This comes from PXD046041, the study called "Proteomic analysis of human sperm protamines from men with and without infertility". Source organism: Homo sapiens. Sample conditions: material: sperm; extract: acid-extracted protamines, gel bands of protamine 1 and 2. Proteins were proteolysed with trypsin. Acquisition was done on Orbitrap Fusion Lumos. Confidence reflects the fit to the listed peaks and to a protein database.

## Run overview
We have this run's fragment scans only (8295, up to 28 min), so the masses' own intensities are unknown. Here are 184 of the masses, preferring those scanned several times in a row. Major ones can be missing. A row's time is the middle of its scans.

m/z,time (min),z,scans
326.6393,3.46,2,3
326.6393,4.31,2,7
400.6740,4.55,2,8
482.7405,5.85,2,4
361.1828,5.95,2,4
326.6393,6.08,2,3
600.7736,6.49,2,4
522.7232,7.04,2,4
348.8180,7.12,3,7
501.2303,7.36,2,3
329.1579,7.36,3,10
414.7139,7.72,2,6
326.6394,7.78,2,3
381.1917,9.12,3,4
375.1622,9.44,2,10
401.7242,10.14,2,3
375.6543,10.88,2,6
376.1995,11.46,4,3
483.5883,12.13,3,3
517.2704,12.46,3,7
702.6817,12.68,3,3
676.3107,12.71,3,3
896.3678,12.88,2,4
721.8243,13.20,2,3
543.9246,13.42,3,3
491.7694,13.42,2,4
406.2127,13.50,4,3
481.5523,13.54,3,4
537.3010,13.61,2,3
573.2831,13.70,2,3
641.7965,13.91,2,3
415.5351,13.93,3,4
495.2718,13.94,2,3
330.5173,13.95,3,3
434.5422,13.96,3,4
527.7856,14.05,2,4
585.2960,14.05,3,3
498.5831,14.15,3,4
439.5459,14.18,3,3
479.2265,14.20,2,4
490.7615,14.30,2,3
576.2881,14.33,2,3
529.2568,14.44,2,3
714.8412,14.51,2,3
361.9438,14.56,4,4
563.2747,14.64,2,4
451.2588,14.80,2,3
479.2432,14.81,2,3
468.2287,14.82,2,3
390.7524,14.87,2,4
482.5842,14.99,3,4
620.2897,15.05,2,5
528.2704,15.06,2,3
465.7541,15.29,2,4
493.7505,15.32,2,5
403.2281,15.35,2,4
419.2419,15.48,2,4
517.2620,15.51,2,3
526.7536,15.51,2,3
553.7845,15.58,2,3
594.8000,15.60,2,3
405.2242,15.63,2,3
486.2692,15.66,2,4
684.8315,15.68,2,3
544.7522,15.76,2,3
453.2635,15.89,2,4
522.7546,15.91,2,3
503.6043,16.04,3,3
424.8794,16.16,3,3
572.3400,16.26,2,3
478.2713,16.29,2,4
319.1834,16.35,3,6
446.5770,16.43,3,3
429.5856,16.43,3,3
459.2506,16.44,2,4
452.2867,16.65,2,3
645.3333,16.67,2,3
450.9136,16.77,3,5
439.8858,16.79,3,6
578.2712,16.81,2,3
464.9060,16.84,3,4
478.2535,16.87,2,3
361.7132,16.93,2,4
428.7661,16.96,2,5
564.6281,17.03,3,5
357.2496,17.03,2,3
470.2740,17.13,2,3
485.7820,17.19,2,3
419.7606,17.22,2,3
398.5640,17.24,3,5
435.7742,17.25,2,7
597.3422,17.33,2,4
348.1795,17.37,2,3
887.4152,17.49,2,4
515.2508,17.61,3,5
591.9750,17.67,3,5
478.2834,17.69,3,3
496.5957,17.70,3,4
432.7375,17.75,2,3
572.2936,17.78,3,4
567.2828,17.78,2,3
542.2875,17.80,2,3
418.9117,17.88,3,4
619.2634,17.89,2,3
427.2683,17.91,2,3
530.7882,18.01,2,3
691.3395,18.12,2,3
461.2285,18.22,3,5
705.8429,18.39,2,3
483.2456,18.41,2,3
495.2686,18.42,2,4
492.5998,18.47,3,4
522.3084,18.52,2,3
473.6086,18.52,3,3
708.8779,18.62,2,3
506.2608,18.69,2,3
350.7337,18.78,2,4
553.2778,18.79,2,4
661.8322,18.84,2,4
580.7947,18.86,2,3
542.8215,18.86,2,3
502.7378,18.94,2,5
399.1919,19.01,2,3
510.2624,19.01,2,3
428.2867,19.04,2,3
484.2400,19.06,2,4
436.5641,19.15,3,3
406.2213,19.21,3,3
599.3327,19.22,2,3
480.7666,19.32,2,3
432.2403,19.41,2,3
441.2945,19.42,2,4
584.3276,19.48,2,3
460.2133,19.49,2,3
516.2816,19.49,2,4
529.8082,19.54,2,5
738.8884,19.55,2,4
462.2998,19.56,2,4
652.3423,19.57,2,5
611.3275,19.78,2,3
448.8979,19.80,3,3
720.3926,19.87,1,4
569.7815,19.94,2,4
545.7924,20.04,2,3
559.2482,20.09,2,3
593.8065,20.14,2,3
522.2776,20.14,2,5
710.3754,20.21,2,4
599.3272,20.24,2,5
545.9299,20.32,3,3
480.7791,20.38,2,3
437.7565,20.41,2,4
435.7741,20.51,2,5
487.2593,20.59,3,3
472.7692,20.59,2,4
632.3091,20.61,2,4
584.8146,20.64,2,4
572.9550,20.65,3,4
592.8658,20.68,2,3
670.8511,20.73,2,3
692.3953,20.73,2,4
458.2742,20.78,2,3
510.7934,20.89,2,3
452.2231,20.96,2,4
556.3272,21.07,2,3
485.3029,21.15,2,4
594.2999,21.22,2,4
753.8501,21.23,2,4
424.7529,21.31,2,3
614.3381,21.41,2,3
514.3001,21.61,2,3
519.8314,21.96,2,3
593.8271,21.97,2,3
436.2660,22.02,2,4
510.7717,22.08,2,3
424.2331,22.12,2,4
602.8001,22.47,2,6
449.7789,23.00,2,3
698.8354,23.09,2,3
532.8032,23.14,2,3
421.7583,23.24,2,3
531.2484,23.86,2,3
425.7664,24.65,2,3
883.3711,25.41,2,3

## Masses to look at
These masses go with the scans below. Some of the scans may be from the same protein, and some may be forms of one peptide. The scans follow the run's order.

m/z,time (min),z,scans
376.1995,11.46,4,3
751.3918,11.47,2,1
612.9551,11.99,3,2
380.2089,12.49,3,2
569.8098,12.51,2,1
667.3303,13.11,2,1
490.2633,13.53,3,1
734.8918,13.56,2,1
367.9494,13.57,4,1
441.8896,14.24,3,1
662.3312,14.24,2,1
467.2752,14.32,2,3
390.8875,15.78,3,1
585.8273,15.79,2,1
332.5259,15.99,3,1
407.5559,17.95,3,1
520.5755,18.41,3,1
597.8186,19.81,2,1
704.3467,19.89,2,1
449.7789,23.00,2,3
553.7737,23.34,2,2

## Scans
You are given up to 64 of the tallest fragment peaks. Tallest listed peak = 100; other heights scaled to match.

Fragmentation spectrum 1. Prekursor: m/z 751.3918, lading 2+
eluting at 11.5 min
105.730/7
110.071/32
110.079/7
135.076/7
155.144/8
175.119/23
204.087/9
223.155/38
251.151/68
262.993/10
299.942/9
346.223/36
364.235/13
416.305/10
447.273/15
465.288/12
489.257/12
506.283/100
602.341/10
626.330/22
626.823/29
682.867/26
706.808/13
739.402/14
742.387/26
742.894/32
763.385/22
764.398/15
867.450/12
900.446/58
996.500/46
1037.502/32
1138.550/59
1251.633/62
Top hit: HLITHHQEPPHR
How sure: confident
Protein: Cilia- and flagella-associated protein 107 (CFAP107, Q8N1D5)
Peak assignments: 175.119 y(1); 506.283 y(4); 763.385 y(6); 900.446 y(7); 1037.502 y(8); 1138.550 y(9); 1251.633 y(10); 626.330 y(10)(2+); 682.867 y(11)(2+); 251.151 b(2); 364.235 b(3); 465.288 b(4); 602.341 b(5); 739.402 b(6); 867.450 b(7); 996.500 b(8); 489.257 y(4)-17; 346.223 b(3)-18; 447.273 b(4)-18; 223.155 a(2); 742.387 precursor-18(2+); 110.071 imm. H; 742.894 precursor-18(2+) M+1

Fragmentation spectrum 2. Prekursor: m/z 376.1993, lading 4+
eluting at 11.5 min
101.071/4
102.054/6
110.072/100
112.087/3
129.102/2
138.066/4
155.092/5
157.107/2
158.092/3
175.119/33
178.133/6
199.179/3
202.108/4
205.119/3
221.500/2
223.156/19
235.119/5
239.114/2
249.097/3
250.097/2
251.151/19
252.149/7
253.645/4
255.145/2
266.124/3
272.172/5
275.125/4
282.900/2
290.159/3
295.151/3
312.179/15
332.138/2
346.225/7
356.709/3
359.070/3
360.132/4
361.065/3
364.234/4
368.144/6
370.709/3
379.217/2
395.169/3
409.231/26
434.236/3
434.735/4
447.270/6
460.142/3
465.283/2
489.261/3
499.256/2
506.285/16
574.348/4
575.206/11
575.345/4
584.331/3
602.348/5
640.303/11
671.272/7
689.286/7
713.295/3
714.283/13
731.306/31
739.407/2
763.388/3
Same neutral mass as scan 1, at another charge and at about the same time. Recurring here: scan 1's b(2), b(3), b(4), b(5), b(6), y(1), y(4) and y(6).
Top hit: HLITHHQEPPHR
How sure: confident
Protein: Cilia- and flagella-associated protein 107 (CFAP107, Q8N1D5)
Peak assignments: 175.119 y(1); 312.179 y(2); 409.231 y(3); 205.119 y(3)(2+); 506.285 y(4); 253.645 y(4)(2+); 763.388 y(6); 251.151 b(2); 364.234 b(3); 465.283 b(4); 602.348 b(5); 739.407 b(6); 434.236 b(7)(2+); 158.092 y(1)-17; 295.151 y(2)-17; 489.261 y(4)-17; 346.225 b(3)-18; 447.270 b(4)-18; 584.331 b(5)-18; 223.156 a(2); 574.348 a(5); 235.119 int. PH; 239.114 int. TH; 266.124 int. HQ; 275.125 int. HH; 395.169 int. HQE; 101.071 imm. Q; 102.054 imm. E; 110.072 imm. H; 112.087 imm. R-17

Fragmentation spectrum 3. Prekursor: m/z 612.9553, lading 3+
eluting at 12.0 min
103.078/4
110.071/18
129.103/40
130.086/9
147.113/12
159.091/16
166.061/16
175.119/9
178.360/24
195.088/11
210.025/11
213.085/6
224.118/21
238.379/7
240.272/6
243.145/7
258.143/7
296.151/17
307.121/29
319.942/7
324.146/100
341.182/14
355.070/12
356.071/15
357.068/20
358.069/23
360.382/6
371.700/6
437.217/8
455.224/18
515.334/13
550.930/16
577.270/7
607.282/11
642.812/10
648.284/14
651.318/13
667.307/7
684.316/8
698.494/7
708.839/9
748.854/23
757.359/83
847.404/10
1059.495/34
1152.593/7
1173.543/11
Top hit: WHPDKNPDNKEEAEK
How sure: confident
Protein: DnaJ homolog subfamily B member 8 (DNAJB8, Q8NHS0)
Peak assignments: 147.113 y(1); 847.404 y(7); 1059.495 y(9); 1173.543 y(10); 651.318 y(11)(2+); 708.839 y(12)(2+); 757.359 y(13)(2+); 550.930 y(14)(3+); 324.146 b(2); 129.103 y(1)-18; 130.086 y(1)-17; 258.143 y(2)-18; 642.812 y(11)-17(2+); 748.854 y(13)-17(2+); 296.151 a(2); 607.282 precursor-17(3+); 213.085 int. PD; 243.145 int. KN; 341.182 int. PDK; 455.224 int. PDKN; 667.307 int. PDKNPD; 110.071 imm. H; 159.091 imm. W

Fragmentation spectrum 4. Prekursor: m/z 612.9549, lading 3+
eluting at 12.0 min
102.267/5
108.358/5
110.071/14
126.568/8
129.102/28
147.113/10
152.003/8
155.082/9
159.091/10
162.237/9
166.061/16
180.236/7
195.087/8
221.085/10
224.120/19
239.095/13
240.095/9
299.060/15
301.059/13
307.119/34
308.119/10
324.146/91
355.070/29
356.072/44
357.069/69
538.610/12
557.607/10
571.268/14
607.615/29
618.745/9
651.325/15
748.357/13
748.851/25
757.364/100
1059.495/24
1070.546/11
Same precursor as scan 3 and at about the same time. Recurring here: scan 3's b(2), y(1), y(9), y(11)(2+) and y(13)(2+).
Top hit: WHPDKNPDNKEEAEK
How sure: probable
Protein: DnaJ homolog subfamily B member 8 (DNAJB8, Q8NHS0)
Peak assignments: 147.113 y(1); 1059.495 y(9); 651.325 y(11)(2+); 757.364 y(13)(2+); 324.146 b(2); 129.102 y(1)-18; 748.357 y(13)-18(2+); 748.851 y(13)-17(2+); 110.071 imm. H; 159.091 imm. W

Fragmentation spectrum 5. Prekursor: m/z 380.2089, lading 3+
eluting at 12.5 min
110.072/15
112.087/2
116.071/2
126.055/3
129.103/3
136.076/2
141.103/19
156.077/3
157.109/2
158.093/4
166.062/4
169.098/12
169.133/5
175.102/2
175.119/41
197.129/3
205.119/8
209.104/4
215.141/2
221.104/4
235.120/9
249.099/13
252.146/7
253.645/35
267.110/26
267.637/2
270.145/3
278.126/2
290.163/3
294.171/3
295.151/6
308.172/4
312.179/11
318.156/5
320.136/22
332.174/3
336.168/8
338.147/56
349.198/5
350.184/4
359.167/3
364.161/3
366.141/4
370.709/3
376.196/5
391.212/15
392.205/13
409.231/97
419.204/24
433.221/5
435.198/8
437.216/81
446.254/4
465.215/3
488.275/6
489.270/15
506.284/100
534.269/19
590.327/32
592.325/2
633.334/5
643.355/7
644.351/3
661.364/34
Top hit: EHAVPVPPHR
How sure: confident
Protein: Cilia- and flagella-associated protein 107 (CFAP107, Q8N1D5)
Peak assignments: 175.119 y(1); 312.179 y(2); 409.231 y(3); 205.119 y(3)(2+); 506.284 y(4); 253.645 y(4)(2+); 267.110 b(2); 338.147 b(3); 437.216 b(4); 534.269 b(5); 267.637 b(5)(2+); 633.334 b(6); 157.109 y(1)-18; 158.093 y(1)-17; 295.151 y(2)-17; 392.205 y(3)-17; 488.275 y(4)-18; 249.099 b(2)-18; 320.136 b(3)-18; 419.204 b(4)-18; 169.133 int. VP-28; 197.129 int. VP; 209.104 int. HA; 235.120 int. PH; 308.172 int. HAV; 332.174 int. PPH; 110.072 imm. H; 112.087 imm. R-17

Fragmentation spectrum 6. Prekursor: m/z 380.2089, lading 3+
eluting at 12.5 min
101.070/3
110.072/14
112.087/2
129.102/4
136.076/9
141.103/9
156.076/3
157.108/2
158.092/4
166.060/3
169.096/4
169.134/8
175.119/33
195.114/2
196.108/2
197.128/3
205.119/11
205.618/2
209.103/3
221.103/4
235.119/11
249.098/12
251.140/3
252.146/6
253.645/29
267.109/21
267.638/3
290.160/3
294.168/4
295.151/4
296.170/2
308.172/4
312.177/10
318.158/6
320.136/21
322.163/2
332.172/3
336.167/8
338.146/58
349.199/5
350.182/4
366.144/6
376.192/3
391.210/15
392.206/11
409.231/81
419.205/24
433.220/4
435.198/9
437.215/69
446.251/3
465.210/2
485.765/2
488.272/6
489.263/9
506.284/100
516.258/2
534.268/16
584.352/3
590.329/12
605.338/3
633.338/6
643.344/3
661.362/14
Same precursor as scan 5 and at about the same time. Shared peaks include that scan's b(5)(2+), b(6), y(1), y(2), y(3), y(3)(2+), y(4) and y(4)(2+).
Top hit: EHAVPVPPHR
How sure: confident
Protein: Cilia- and flagella-associated protein 107 (CFAP107, Q8N1D5)
Peak assignments: 175.119 y(1); 312.177 y(2); 409.231 y(3); 205.119 y(3)(2+); 506.284 y(4); 253.645 y(4)(2+); 267.109 b(2); 338.146 b(3); 437.215 b(4); 534.268 b(5); 267.638 b(5)(2+); 633.338 b(6); 157.108 y(1)-18; 158.092 y(1)-17; 294.168 y(2)-18; 295.151 y(2)-17; 392.206 y(3)-17; 488.272 y(4)-18; 249.098 b(2)-18; 320.136 b(3)-18; 419.205 b(4)-18; 516.258 b(5)-18; 605.338 a(6); 169.134 int. VP-28; 195.114 int. PP; 197.128 int. VP; 209.103 int. HA; 235.119 int. PH; 308.172 int. HAV; 332.172 int. PPH; 110.072 imm. H; 112.087 imm. R-17; 205.618 y(3)(2+) M+1

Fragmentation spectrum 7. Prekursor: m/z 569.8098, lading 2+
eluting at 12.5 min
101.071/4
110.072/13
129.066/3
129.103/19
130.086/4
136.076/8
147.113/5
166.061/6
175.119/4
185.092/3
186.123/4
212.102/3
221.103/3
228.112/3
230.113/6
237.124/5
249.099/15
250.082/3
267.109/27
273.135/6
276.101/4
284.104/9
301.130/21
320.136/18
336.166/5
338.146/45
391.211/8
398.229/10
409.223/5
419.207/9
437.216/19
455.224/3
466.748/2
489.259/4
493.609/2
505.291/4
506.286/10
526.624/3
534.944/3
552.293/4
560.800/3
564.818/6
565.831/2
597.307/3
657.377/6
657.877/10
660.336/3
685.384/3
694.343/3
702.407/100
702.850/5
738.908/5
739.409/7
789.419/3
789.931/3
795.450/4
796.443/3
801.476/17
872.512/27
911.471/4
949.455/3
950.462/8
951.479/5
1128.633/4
The same neutral mass as scan 5, at another charge and at about the same time. Recurring here: scan 5's b(2), b(3), b(4), y(1) and y(4).
Top hit: EHAVPVPPHR
How sure: confident
Protein: Cilia- and flagella-associated protein 107 (CFAP107, Q8N1D5)
Peak assignments: 175.119 y(1); 506.286 y(4); 702.407 y(6); 801.476 y(7); 872.512 y(8); 505.291 y(9)(2+); 267.109 b(2); 338.146 b(3); 437.216 b(4); 489.259 y(4)-17; 685.384 y(6)-17; 249.099 b(2)-18; 320.136 b(3)-18; 419.207 b(4)-18; 409.223 a(4); 560.800 precursor-18(2+); 110.072 imm. H
Looks chimeric with: GATYGKPVHHGVNQLK (3+), giving 129.066 b(2); 147.113 y(1); 230.113 b(3); 795.450 y(7); 911.471 b(9); 1128.633 y(10)

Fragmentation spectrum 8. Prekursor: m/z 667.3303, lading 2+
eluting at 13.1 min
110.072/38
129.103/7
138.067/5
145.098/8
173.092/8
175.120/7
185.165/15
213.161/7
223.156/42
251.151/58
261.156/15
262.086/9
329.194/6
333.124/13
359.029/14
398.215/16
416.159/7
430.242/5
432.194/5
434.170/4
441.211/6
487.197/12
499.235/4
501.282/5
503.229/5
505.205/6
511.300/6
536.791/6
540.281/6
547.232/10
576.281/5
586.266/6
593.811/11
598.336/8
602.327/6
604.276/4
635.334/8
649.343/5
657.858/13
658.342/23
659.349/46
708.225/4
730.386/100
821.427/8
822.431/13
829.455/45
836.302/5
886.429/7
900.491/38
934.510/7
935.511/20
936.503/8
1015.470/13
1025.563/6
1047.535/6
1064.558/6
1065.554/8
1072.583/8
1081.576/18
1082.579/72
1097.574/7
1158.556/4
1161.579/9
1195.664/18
Top hit: TAGGM(+15.99)AVAGTATGPR
How sure: confident
Protein: Golgi-associated RAB2 interactor protein 3 (GARIN3, Q8TC56)
Peak assignments: 175.120 y(1); 329.194 y(3); 430.242 y(4); 501.282 y(5); 602.327 y(6); 659.349 y(7); 730.386 y(8); 829.455 y(9); 900.491 y(10); 1047.535 y(11); 1161.579 y(13); 173.092 b(2); 434.170 b(5); 505.205 b(6); 604.276 b(7); 1097.574 y(13)-64; 416.159 b(5)-18; 441.211 b(6)-64; 487.197 b(6)-18; 540.281 b(7)-64; 586.266 b(7)-18; 145.098 a(2); 576.281 a(7); 635.334 precursor-64(2+); 262.086 int. GGM(+15.99); 333.124 int. AGGM(+15.99)
Looks chimeric with: HLGGSQQLLHNK (2+), giving 251.151 b(2); 261.156 y(2); 398.215 y(3); 511.300 y(4); 821.427 b(8); 934.510 b(9); 1081.576 y(10)

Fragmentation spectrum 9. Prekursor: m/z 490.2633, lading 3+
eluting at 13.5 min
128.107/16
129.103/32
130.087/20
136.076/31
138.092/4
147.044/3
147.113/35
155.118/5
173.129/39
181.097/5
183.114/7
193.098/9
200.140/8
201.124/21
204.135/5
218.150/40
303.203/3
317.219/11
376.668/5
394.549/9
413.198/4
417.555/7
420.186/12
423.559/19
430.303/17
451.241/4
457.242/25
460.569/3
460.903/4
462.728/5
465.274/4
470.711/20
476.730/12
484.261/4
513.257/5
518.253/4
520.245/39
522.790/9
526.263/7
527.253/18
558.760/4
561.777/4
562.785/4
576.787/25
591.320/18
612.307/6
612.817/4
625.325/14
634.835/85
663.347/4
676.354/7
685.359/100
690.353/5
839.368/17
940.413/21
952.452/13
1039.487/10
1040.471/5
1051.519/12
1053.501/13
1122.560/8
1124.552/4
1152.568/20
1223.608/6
Top hit: VTSHDREVDIVAK
How sure: confident
Protein: Golgi-associated RAB2 interactor protein 3 (GARIN3, Q8TC56)
Peak assignments: 147.113 y(1); 218.150 y(2); 317.219 y(3); 430.303 y(4); 465.274 y(8)(2+); 522.790 y(9)(2+); 591.320 y(10)(2+); 394.549 y(10)(3+); 634.835 y(11)(2+); 423.559 y(11)(3+); 685.359 y(12)(2+); 457.242 y(12)(3+); 201.124 b(2); 413.198 b(7)(2+); 462.728 b(8)(2+); 1039.487 b(9); 520.245 b(9)(2+); 1152.568 b(10); 576.787 b(10)(2+); 129.103 y(1)-18; 130.087 y(1)-17; 200.140 y(2)-18; 676.354 y(12)-18(2+); 183.114 b(2)-18; 173.129 a(2); 484.261 precursor-18(3+)

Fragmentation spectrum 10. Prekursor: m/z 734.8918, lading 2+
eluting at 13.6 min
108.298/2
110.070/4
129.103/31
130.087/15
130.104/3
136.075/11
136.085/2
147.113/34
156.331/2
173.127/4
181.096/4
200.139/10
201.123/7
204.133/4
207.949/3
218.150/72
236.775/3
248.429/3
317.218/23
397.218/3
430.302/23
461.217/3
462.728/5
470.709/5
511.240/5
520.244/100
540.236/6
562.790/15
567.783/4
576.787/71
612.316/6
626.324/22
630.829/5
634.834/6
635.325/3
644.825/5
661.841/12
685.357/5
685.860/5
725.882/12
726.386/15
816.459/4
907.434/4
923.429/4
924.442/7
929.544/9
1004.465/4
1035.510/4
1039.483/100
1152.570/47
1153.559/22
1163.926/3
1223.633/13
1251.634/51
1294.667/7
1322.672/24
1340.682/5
The same neutral mass as scan 9, in a different charge state and at about the same time. The peaks in common include that scan's b(10), b(10)(2+), y(1), y(2), y(3), y(4), y(11)(2+) and y(12)(2+).
Top hit: VTSHDREVDIVAK
How sure: confident
Protein: Golgi-associated RAB2 interactor protein 3 (GARIN3, Q8TC56)
Peak assignments: 147.113 y(1); 218.150 y(2); 317.218 y(3); 430.302 y(4); 929.544 y(8); 634.834 y(11)(2+); 685.357 y(12)(2+); 201.123 b(2); 540.236 b(5); 462.728 b(8)(2+); 1039.483 b(9); 520.244 b(9)(2+); 1152.570 b(10); 576.787 b(10)(2+); 1251.634 b(11); 626.324 b(11)(2+); 1322.672 b(12); 661.841 b(12)(2+); 129.103 y(1)-18; 130.087 y(1)-17; 200.139 y(2)-18; 907.434 b(8)-17; 511.240 b(9)-18(2+); 567.783 b(10)-18(2+); 173.127 a(2); 1223.633 a(11); 725.882 precursor-18(2+); 726.386 precursor-17(2+); 110.070 imm. H; 130.104 y(1)-18 M+1; 685.860 y(12)(2+) M+1

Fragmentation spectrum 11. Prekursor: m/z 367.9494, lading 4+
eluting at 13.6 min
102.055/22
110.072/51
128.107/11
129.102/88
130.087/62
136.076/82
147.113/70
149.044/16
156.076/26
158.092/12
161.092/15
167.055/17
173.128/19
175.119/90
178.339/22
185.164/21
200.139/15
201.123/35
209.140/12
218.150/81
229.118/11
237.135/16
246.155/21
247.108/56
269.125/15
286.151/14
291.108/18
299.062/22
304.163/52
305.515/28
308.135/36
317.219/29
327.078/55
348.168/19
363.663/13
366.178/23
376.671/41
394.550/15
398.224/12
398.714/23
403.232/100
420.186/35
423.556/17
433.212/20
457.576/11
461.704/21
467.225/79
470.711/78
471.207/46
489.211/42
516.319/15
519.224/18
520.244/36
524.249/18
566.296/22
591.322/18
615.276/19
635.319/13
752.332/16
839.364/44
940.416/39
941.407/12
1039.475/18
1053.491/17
The same neutral mass as scan 9, in a different charge state and at about the same time. The peaks in common include that scan's b(9), b(9)(2+), y(1), y(2), y(3), y(10)(2+), y(10)(3+) and y(11)(3+).
Top hit: VTSHDREVDIVAK
How sure: probable
Runners-up: VTSHDREDVIVAK (unlikely)
Protein: Golgi-associated RAB2 interactor protein 3 (GARIN3, Q8TC56)
Peak assignments under the best match: 147.113 y(1); 218.150 y(2); 317.219 y(3); 591.322 y(10)(2+); 394.550 y(10)(3+); 423.556 y(11)(3+); 201.123 b(2); 1039.475 b(9); 520.244 b(9)(2+); 129.102 y(1)-18; 130.087 y(1)-17; 200.139 y(2)-18; 173.128 a(2); 102.055 imm. E; 110.072 imm. H

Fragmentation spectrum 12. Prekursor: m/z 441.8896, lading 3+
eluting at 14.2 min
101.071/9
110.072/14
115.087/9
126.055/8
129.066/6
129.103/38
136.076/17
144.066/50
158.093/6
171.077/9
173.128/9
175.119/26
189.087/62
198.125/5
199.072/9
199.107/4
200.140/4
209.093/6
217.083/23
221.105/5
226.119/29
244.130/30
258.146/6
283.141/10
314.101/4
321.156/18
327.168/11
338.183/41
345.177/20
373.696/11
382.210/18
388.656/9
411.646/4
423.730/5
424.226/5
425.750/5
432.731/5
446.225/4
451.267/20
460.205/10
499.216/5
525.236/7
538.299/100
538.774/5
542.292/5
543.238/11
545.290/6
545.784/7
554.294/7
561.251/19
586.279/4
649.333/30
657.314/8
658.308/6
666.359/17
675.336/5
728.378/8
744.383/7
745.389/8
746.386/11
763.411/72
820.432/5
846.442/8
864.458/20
Top hit: DTDKTPQSIYR
How sure: confident
Protein: Cilia- and flagella-associated protein 107 (CFAP107, Q8N1D5)
Peak assignments: 175.119 y(1); 338.183 y(2); 451.267 y(3); 538.299 y(4); 666.359 y(5); 763.411 y(6); 382.210 y(6)(2+); 864.458 y(7); 432.731 y(7)(2+); 554.294 y(9)(2+); 217.083 b(2); 460.205 b(4); 561.251 b(5); 658.308 b(6); 158.093 y(1)-17; 321.156 y(2)-17; 649.333 y(5)-17; 746.386 y(6)-17; 373.696 y(6)-17(2+); 846.442 y(7)-18; 423.730 y(7)-18(2+); 545.290 y(9)-18(2+); 545.784 y(9)-17(2+); 199.072 b(2)-18; 314.101 b(3)-18; 543.238 b(5)-18; 189.087 a(2); 198.125 int. PQ-28; 199.107 int. TP; 226.119 int. PQ; 244.130 int. DK; 327.168 int. TPQ; 345.177 int. TDK; 446.225 int. TDKT; 101.071 imm. Q; 136.076 imm. Y

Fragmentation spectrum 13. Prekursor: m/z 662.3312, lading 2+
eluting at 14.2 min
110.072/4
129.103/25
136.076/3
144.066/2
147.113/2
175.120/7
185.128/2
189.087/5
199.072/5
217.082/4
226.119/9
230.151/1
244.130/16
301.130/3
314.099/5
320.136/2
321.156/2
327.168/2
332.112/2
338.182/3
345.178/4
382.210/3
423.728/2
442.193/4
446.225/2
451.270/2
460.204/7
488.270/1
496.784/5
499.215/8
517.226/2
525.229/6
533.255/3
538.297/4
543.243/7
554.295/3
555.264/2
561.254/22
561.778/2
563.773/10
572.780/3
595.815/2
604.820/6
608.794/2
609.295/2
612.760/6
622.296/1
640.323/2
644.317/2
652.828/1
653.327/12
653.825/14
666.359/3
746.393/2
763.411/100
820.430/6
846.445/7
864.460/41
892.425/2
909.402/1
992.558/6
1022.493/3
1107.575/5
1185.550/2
Same neutral mass as scan 12, in a different charge state and at about the same time. Shared peaks include scan 12's y(2), y(3), y(4), y(5), y(6), y(6)(2+), y(7) and y(9)(2+).
Top hit: DTDKTPQSIYR
How sure: confident
Protein: Cilia- and flagella-associated protein 107 (CFAP107, Q8N1D5)
Peak assignments: 175.120 y(1); 338.182 y(2); 451.270 y(3); 538.297 y(4); 666.359 y(5); 763.411 y(6); 382.210 y(6)(2+); 864.460 y(7); 992.558 y(8); 496.784 y(8)(2+); 1107.575 y(9); 554.295 y(9)(2+); 604.820 y(10)(2+); 217.082 b(2); 332.112 b(3); 460.204 b(4); 561.254 b(5); 321.156 y(2)-17; 746.393 y(6)-17; 846.445 y(7)-18; 423.728 y(7)-18(2+); 488.270 y(8)-17(2+); 595.815 y(10)-18(2+); 199.072 b(2)-18; 314.099 b(3)-18; 442.193 b(4)-18; 543.243 b(5)-18; 189.087 a(2); 533.255 a(5); 653.327 precursor-18(2+); 653.825 precursor-17(2+); 226.119 int. PQ; 230.151 int. KT; 244.130 int. DK; 327.168 int. TPQ; 345.178 int. TDK; 446.225 int. TDKT; 136.076 imm. Y

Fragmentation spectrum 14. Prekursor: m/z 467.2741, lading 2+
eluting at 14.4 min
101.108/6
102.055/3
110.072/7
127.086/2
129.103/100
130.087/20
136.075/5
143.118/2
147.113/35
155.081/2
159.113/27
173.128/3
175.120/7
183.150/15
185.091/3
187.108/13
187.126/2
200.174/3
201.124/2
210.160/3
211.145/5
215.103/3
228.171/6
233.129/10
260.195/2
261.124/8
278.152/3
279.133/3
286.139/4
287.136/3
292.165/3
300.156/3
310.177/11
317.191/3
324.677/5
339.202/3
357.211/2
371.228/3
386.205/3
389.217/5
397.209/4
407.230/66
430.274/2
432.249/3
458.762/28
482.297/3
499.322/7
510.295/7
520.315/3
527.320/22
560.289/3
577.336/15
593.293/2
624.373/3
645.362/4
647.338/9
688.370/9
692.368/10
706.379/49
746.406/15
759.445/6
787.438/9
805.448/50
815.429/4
Top hit: KVEGLPYK
How sure: confident
Protein: Cilia- and flagella-associated protein 107 (CFAP107, Q8N1D5)
Peak assignments: 147.113 y(1); 310.177 y(2); 407.230 y(3); 520.315 y(4); 577.336 y(5); 706.379 y(6); 805.448 y(7); 228.171 b(2); 357.211 b(3); 527.320 b(5); 624.373 b(6); 787.438 b(7); 129.103 y(1)-18; 130.087 y(1)-17; 292.165 y(2)-18; 389.217 y(3)-18; 688.370 y(6)-18; 210.160 b(2)-18; 211.145 b(2)-17; 339.202 b(3)-18; 397.209 b(4)-17; 510.295 b(5)-17; 101.108 a(1); 200.174 a(2); 499.322 a(5); 759.445 a(7); 458.762 precursor-17(2+); 233.129 int. PY-28; 261.124 int. PY; 286.139 int. VEG; 300.156 int. EGL; 102.055 imm. E; 136.075 imm. Y

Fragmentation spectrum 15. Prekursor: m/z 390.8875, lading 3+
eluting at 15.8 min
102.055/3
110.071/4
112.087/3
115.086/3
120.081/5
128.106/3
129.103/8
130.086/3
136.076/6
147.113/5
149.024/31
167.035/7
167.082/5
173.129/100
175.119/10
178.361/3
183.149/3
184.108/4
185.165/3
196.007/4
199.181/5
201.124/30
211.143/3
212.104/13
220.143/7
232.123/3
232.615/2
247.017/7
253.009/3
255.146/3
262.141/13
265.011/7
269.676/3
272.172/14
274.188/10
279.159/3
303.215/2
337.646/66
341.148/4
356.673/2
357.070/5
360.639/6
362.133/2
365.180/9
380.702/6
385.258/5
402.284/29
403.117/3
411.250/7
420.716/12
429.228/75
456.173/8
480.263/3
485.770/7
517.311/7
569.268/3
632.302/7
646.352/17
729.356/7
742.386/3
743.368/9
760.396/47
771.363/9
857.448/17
Top hit: SLIPNEDVRK
How sure: confident
Protein: Leucine-rich repeat-containing protein 37B (LRRC37B, Q96QE4)
Peak assignments: 147.113 y(1); 303.215 y(2); 402.284 y(3); 517.311 y(4); 646.352 y(5); 760.396 y(6); 380.702 y(6)(2+); 857.448 y(7); 429.228 y(7)(2+); 485.770 y(8)(2+); 201.124 b(2); 129.103 y(1)-18; 130.086 y(1)-17; 385.258 y(3)-17; 742.386 y(6)-18; 743.368 y(6)-17; 420.716 y(7)-17(2+); 173.129 a(2); 183.149 int. IP-28; 184.108 int. PN-28; 211.143 int. IP; 212.104 int. PN; 341.148 int. PNE; 456.173 int. PNED; 102.055 imm. E; 112.087 imm. R-17

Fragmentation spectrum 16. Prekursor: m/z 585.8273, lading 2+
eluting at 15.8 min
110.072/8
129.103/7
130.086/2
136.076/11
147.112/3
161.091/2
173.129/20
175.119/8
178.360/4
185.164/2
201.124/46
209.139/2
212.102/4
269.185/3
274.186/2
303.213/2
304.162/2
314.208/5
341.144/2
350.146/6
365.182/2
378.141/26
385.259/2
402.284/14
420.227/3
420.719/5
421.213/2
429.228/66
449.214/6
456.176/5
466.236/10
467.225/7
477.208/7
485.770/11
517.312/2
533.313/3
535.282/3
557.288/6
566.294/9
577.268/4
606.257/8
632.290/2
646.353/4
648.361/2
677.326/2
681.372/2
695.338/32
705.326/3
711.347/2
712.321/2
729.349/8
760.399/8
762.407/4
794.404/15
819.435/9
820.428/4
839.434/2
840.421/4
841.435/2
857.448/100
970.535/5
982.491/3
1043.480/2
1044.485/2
The same neutral mass as scan 15, at another charge and at about the same time. Recurring here: scan 15's y(2), y(3), y(4), y(5), y(6), y(7), y(7)(2+) and y(8)(2+).
Top hit: SLIPNEDVRK
How sure: confident
Protein: Leucine-rich repeat-containing protein 37B (LRRC37B, Q96QE4)
Peak assignments: 147.112 y(1); 303.213 y(2); 402.284 y(3); 517.312 y(4); 646.353 y(5); 760.399 y(6); 857.448 y(7); 429.228 y(7)(2+); 970.535 y(8); 485.770 y(8)(2+); 201.124 b(2); 314.208 b(3); 129.103 y(1)-18; 130.086 y(1)-17; 385.259 y(3)-17; 839.434 y(7)-18; 840.421 y(7)-17; 420.227 y(7)-18(2+); 420.719 y(7)-17(2+); 173.129 a(2); 212.102 int. PN; 341.144 int. PNE; 456.176 int. PNED; 711.347 int. PNEDVR

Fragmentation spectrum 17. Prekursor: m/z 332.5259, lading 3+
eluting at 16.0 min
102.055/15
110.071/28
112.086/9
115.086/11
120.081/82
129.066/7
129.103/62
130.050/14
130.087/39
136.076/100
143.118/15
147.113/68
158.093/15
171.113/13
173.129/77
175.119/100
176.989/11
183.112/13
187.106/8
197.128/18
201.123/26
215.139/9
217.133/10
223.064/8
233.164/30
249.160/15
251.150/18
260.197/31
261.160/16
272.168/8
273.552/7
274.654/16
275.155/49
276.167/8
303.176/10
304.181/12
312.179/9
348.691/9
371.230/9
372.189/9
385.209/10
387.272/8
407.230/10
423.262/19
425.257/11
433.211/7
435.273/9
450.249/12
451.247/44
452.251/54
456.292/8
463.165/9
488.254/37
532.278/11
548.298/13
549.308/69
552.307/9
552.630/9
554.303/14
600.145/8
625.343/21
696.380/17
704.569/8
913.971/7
Top hit: SLVAAELHR
How sure: confident
Protein: Golgi-associated RAB2 interactor protein 3 (GARIN3, Q8TC56)
Peak assignments: 175.119 y(1); 312.179 y(2); 425.257 y(3); 554.303 y(4); 625.343 y(5); 696.380 y(6); 348.691 y(6)(2+); 201.123 b(2); 371.230 b(4); 158.093 y(1)-17; 183.112 b(2)-18; 173.129 a(2); 385.209 int. AAEL; 102.055 imm. E; 110.071 imm. H; 112.086 imm. R-17

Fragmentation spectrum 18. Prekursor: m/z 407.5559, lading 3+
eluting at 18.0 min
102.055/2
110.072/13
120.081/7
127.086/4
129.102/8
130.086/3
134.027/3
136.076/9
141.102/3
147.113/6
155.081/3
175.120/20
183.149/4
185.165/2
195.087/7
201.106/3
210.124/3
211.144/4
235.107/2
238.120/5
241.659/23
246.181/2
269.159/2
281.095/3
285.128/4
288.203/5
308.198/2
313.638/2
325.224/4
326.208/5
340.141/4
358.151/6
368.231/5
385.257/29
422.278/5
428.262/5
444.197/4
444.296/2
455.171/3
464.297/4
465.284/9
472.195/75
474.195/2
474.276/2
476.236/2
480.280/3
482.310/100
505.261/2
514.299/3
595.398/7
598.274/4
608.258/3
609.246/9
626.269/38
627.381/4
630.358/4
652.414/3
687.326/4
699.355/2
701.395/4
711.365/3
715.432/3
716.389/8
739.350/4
Top hit: HGYNPGLPPLR
How sure: confident
Protein: Cilia- and flagella-associated protein 107 (CFAP107, Q8N1D5)
Peak assignments: 175.120 y(1); 288.203 y(2); 385.257 y(3); 482.310 y(4); 241.659 y(4)(2+); 595.398 y(5); 652.414 y(6); 195.087 b(2); 358.151 b(3); 472.195 b(4); 285.128 b(5)(2+); 626.269 b(6); 313.638 b(6)(2+); 739.350 b(7); 368.231 y(3)-17; 464.297 y(4)-18; 465.284 y(4)-17; 340.141 b(3)-18; 455.171 b(4)-17; 608.258 b(6)-18; 609.246 b(6)-17; 444.197 a(4); 598.274 a(6); 127.086 int. PG-28; 155.081 int. PG; 183.149 int. LP-28; 211.144 int. LP; 308.198 int. LPP; 110.072 imm. H; 136.076 imm. Y

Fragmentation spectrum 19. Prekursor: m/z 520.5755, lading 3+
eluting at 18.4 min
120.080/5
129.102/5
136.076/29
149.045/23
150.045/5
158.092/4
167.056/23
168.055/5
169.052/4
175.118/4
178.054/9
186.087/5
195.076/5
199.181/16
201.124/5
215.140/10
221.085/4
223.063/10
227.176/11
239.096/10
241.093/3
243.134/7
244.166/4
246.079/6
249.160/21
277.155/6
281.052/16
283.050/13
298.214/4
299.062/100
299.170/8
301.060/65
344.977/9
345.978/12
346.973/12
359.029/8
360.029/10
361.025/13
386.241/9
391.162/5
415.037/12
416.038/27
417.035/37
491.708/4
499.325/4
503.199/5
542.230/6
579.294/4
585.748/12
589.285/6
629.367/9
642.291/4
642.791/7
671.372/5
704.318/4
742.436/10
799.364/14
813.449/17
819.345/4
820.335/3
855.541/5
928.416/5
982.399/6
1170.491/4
Top hit: YLISTYDDHYNR
How sure: confident
Protein: Cilia- and flagella-associated protein 107 (CFAP107, Q8N1D5)
Peak assignments: 175.118 y(1); 589.285 y(4); 704.318 y(5); 819.345 y(6); 982.399 y(7); 491.708 y(7)(2+); 542.230 y(8)(2+); 1170.491 y(9); 585.748 y(9)(2+); 642.291 y(10)(2+); 277.155 b(2); 158.092 y(1)-17; 249.160 a(2); 136.076 imm. Y

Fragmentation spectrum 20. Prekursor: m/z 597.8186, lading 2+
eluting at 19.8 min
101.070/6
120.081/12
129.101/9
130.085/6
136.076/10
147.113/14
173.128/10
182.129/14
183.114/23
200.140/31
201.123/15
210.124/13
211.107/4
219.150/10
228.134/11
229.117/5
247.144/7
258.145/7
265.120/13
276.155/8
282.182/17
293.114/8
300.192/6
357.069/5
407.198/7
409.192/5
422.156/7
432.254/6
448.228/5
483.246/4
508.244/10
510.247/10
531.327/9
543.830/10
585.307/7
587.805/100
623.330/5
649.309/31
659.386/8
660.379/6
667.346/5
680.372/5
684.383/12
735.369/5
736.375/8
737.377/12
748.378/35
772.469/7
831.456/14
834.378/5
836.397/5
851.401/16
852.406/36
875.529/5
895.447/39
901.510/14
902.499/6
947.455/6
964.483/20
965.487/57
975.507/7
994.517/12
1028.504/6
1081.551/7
Top hit: LSVFVNNM(+15.99)VR
How sure: confident
Protein: Cathepsin F (CTSF, Q9UBX1)
Peak assignments: 649.309 y(5); 748.378 y(6); 895.447 y(7); 448.228 y(7)(2+); 994.517 y(8); 1081.551 y(9); 201.123 b(2); 300.192 b(3); 660.379 b(6); 684.383 y(6)-64; 183.114 b(2)-18; 282.182 b(3)-18; 173.128 a(2); 120.081 imm. F
Looks chimeric with: YEELQVTVGR (2+), giving 293.114 b(2); 422.156 b(3); 432.254 y(4); 531.327 y(5); 659.386 y(6); 772.469 y(7); 901.510 y(8)

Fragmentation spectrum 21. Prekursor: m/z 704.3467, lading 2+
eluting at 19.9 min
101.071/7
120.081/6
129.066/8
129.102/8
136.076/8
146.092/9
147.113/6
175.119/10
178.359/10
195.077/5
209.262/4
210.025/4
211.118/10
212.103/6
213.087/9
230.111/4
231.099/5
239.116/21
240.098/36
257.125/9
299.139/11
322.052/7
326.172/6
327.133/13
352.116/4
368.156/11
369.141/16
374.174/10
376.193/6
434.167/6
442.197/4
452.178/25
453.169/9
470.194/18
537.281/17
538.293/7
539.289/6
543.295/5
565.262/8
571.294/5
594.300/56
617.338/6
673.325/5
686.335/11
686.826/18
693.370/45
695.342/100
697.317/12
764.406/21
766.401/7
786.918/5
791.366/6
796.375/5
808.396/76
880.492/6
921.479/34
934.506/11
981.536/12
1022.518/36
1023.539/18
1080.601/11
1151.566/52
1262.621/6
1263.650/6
Top hit: QQETLDVGSFQR
How sure: confident
Protein: Ciliary microtubule inner protein 2A (CIMIP2A, Q6J272)
Peak assignments: 175.119 y(1); 537.281 y(4); 594.300 y(5); 693.370 y(6); 808.396 y(7); 921.479 y(8); 1022.518 y(9); 1151.566 y(10); 257.125 b(2); 791.366 y(7)-17; 1262.621 y(11)-17; 239.116 b(2)-18; 240.098 b(2)-17; 368.156 b(3)-18; 369.141 b(3)-17; 470.194 b(4)-17; 697.317 b(6)-18; 796.375 b(7)-18; 101.071 a(1); 695.342 precursor-18(2+); 213.087 int. ET-18; 231.099 int. ET; 120.081 imm. F

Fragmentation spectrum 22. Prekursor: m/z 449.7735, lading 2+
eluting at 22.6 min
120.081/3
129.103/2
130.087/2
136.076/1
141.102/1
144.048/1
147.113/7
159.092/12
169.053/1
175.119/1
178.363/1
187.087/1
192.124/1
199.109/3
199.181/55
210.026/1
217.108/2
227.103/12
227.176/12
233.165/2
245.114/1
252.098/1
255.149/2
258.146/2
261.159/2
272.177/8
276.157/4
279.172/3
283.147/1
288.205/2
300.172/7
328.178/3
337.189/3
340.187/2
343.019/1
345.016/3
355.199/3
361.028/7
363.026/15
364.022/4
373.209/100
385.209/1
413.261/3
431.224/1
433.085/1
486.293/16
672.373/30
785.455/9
Top hit: LLWLPEK
How sure: confident
Protein: Cilia- and flagella-associated protein 107 (CFAP107, Q8N1D5)
Peak assignments: 147.113 y(1); 276.157 y(2); 373.209 y(3); 486.293 y(4); 672.373 y(5); 785.455 y(6); 227.176 b(2); 129.103 y(1)-18; 130.087 y(1)-17; 258.146 y(2)-18; 355.199 y(3)-18; 328.178 y(5)-17(2+); 199.181 a(2); 199.109 int. PE-28; 227.103 int. PE; 272.177 int. LW-28; 300.172 int. LW; 340.187 int. LPE; 159.092 imm. W

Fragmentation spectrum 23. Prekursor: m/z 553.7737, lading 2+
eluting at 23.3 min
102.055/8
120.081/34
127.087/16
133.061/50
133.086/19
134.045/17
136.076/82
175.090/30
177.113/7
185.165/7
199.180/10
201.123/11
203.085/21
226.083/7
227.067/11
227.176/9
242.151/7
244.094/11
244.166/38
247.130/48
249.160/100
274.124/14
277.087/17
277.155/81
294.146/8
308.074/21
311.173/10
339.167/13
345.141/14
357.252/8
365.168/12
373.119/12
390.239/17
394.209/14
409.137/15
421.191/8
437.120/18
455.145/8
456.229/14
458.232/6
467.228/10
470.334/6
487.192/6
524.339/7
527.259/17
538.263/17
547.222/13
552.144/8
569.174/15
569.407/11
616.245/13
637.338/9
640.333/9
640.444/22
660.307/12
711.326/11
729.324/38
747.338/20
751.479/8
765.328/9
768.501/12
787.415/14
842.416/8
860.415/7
Top hit: unidentified

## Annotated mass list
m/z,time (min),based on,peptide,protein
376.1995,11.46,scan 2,HLITHHQEPPHR,CFAP107
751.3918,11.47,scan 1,HLITHHQEPPHR,CFAP107
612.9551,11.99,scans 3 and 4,WHPDKNPDNKEEAEK,DNAJB8
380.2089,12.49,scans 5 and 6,EHAVPVPPHR,CFAP107
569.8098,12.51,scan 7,EHAVPVPPHR,CFAP107
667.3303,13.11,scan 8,TAGGM(+15.99)AVAGTATGPR,GARIN3
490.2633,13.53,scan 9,VTSHDREVDIVAK,GARIN3
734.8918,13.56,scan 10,VTSHDREVDIVAK,GARIN3
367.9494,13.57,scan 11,VTSHDREVDIVAK,GARIN3
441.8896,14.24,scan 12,DTDKTPQSIYR,CFAP107
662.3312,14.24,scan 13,DTDKTPQSIYR,CFAP107
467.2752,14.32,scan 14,KVEGLPYK,CFAP107
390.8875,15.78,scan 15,SLIPNEDVRK,LRRC37B
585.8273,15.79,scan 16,SLIPNEDVRK,LRRC37B
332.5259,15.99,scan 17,SLVAAELHR,GARIN3
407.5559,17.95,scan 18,HGYNPGLPPLR,CFAP107
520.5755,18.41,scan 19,YLISTYDDHYNR,CFAP107
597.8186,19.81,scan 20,LSVFVNNM(+15.99)VR,CTSF
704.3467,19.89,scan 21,QQETLDVGSFQR,CIMIP2A
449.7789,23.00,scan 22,LLWLPEK,CFAP107
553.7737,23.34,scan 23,no label,-

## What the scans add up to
- Scans 1, 2, 5, 6, 7, 12, 13, 14, 18, 19 and 22: 7 peptides of Cilia- and flagella-associated protein 107 (CFAP107, Q8N1D5). These scans cover residues 41-51, 73-115, 122-128 and 178-187 of its 194 residues.
- Scans 8, 9, 10, 11 and 17: 3 peptides of Golgi-associated RAB2 interactor protein 3 (GARIN3, Q8TC56). These scans cover residues 200-208, 265-279 and 551-563 of its 605 residues.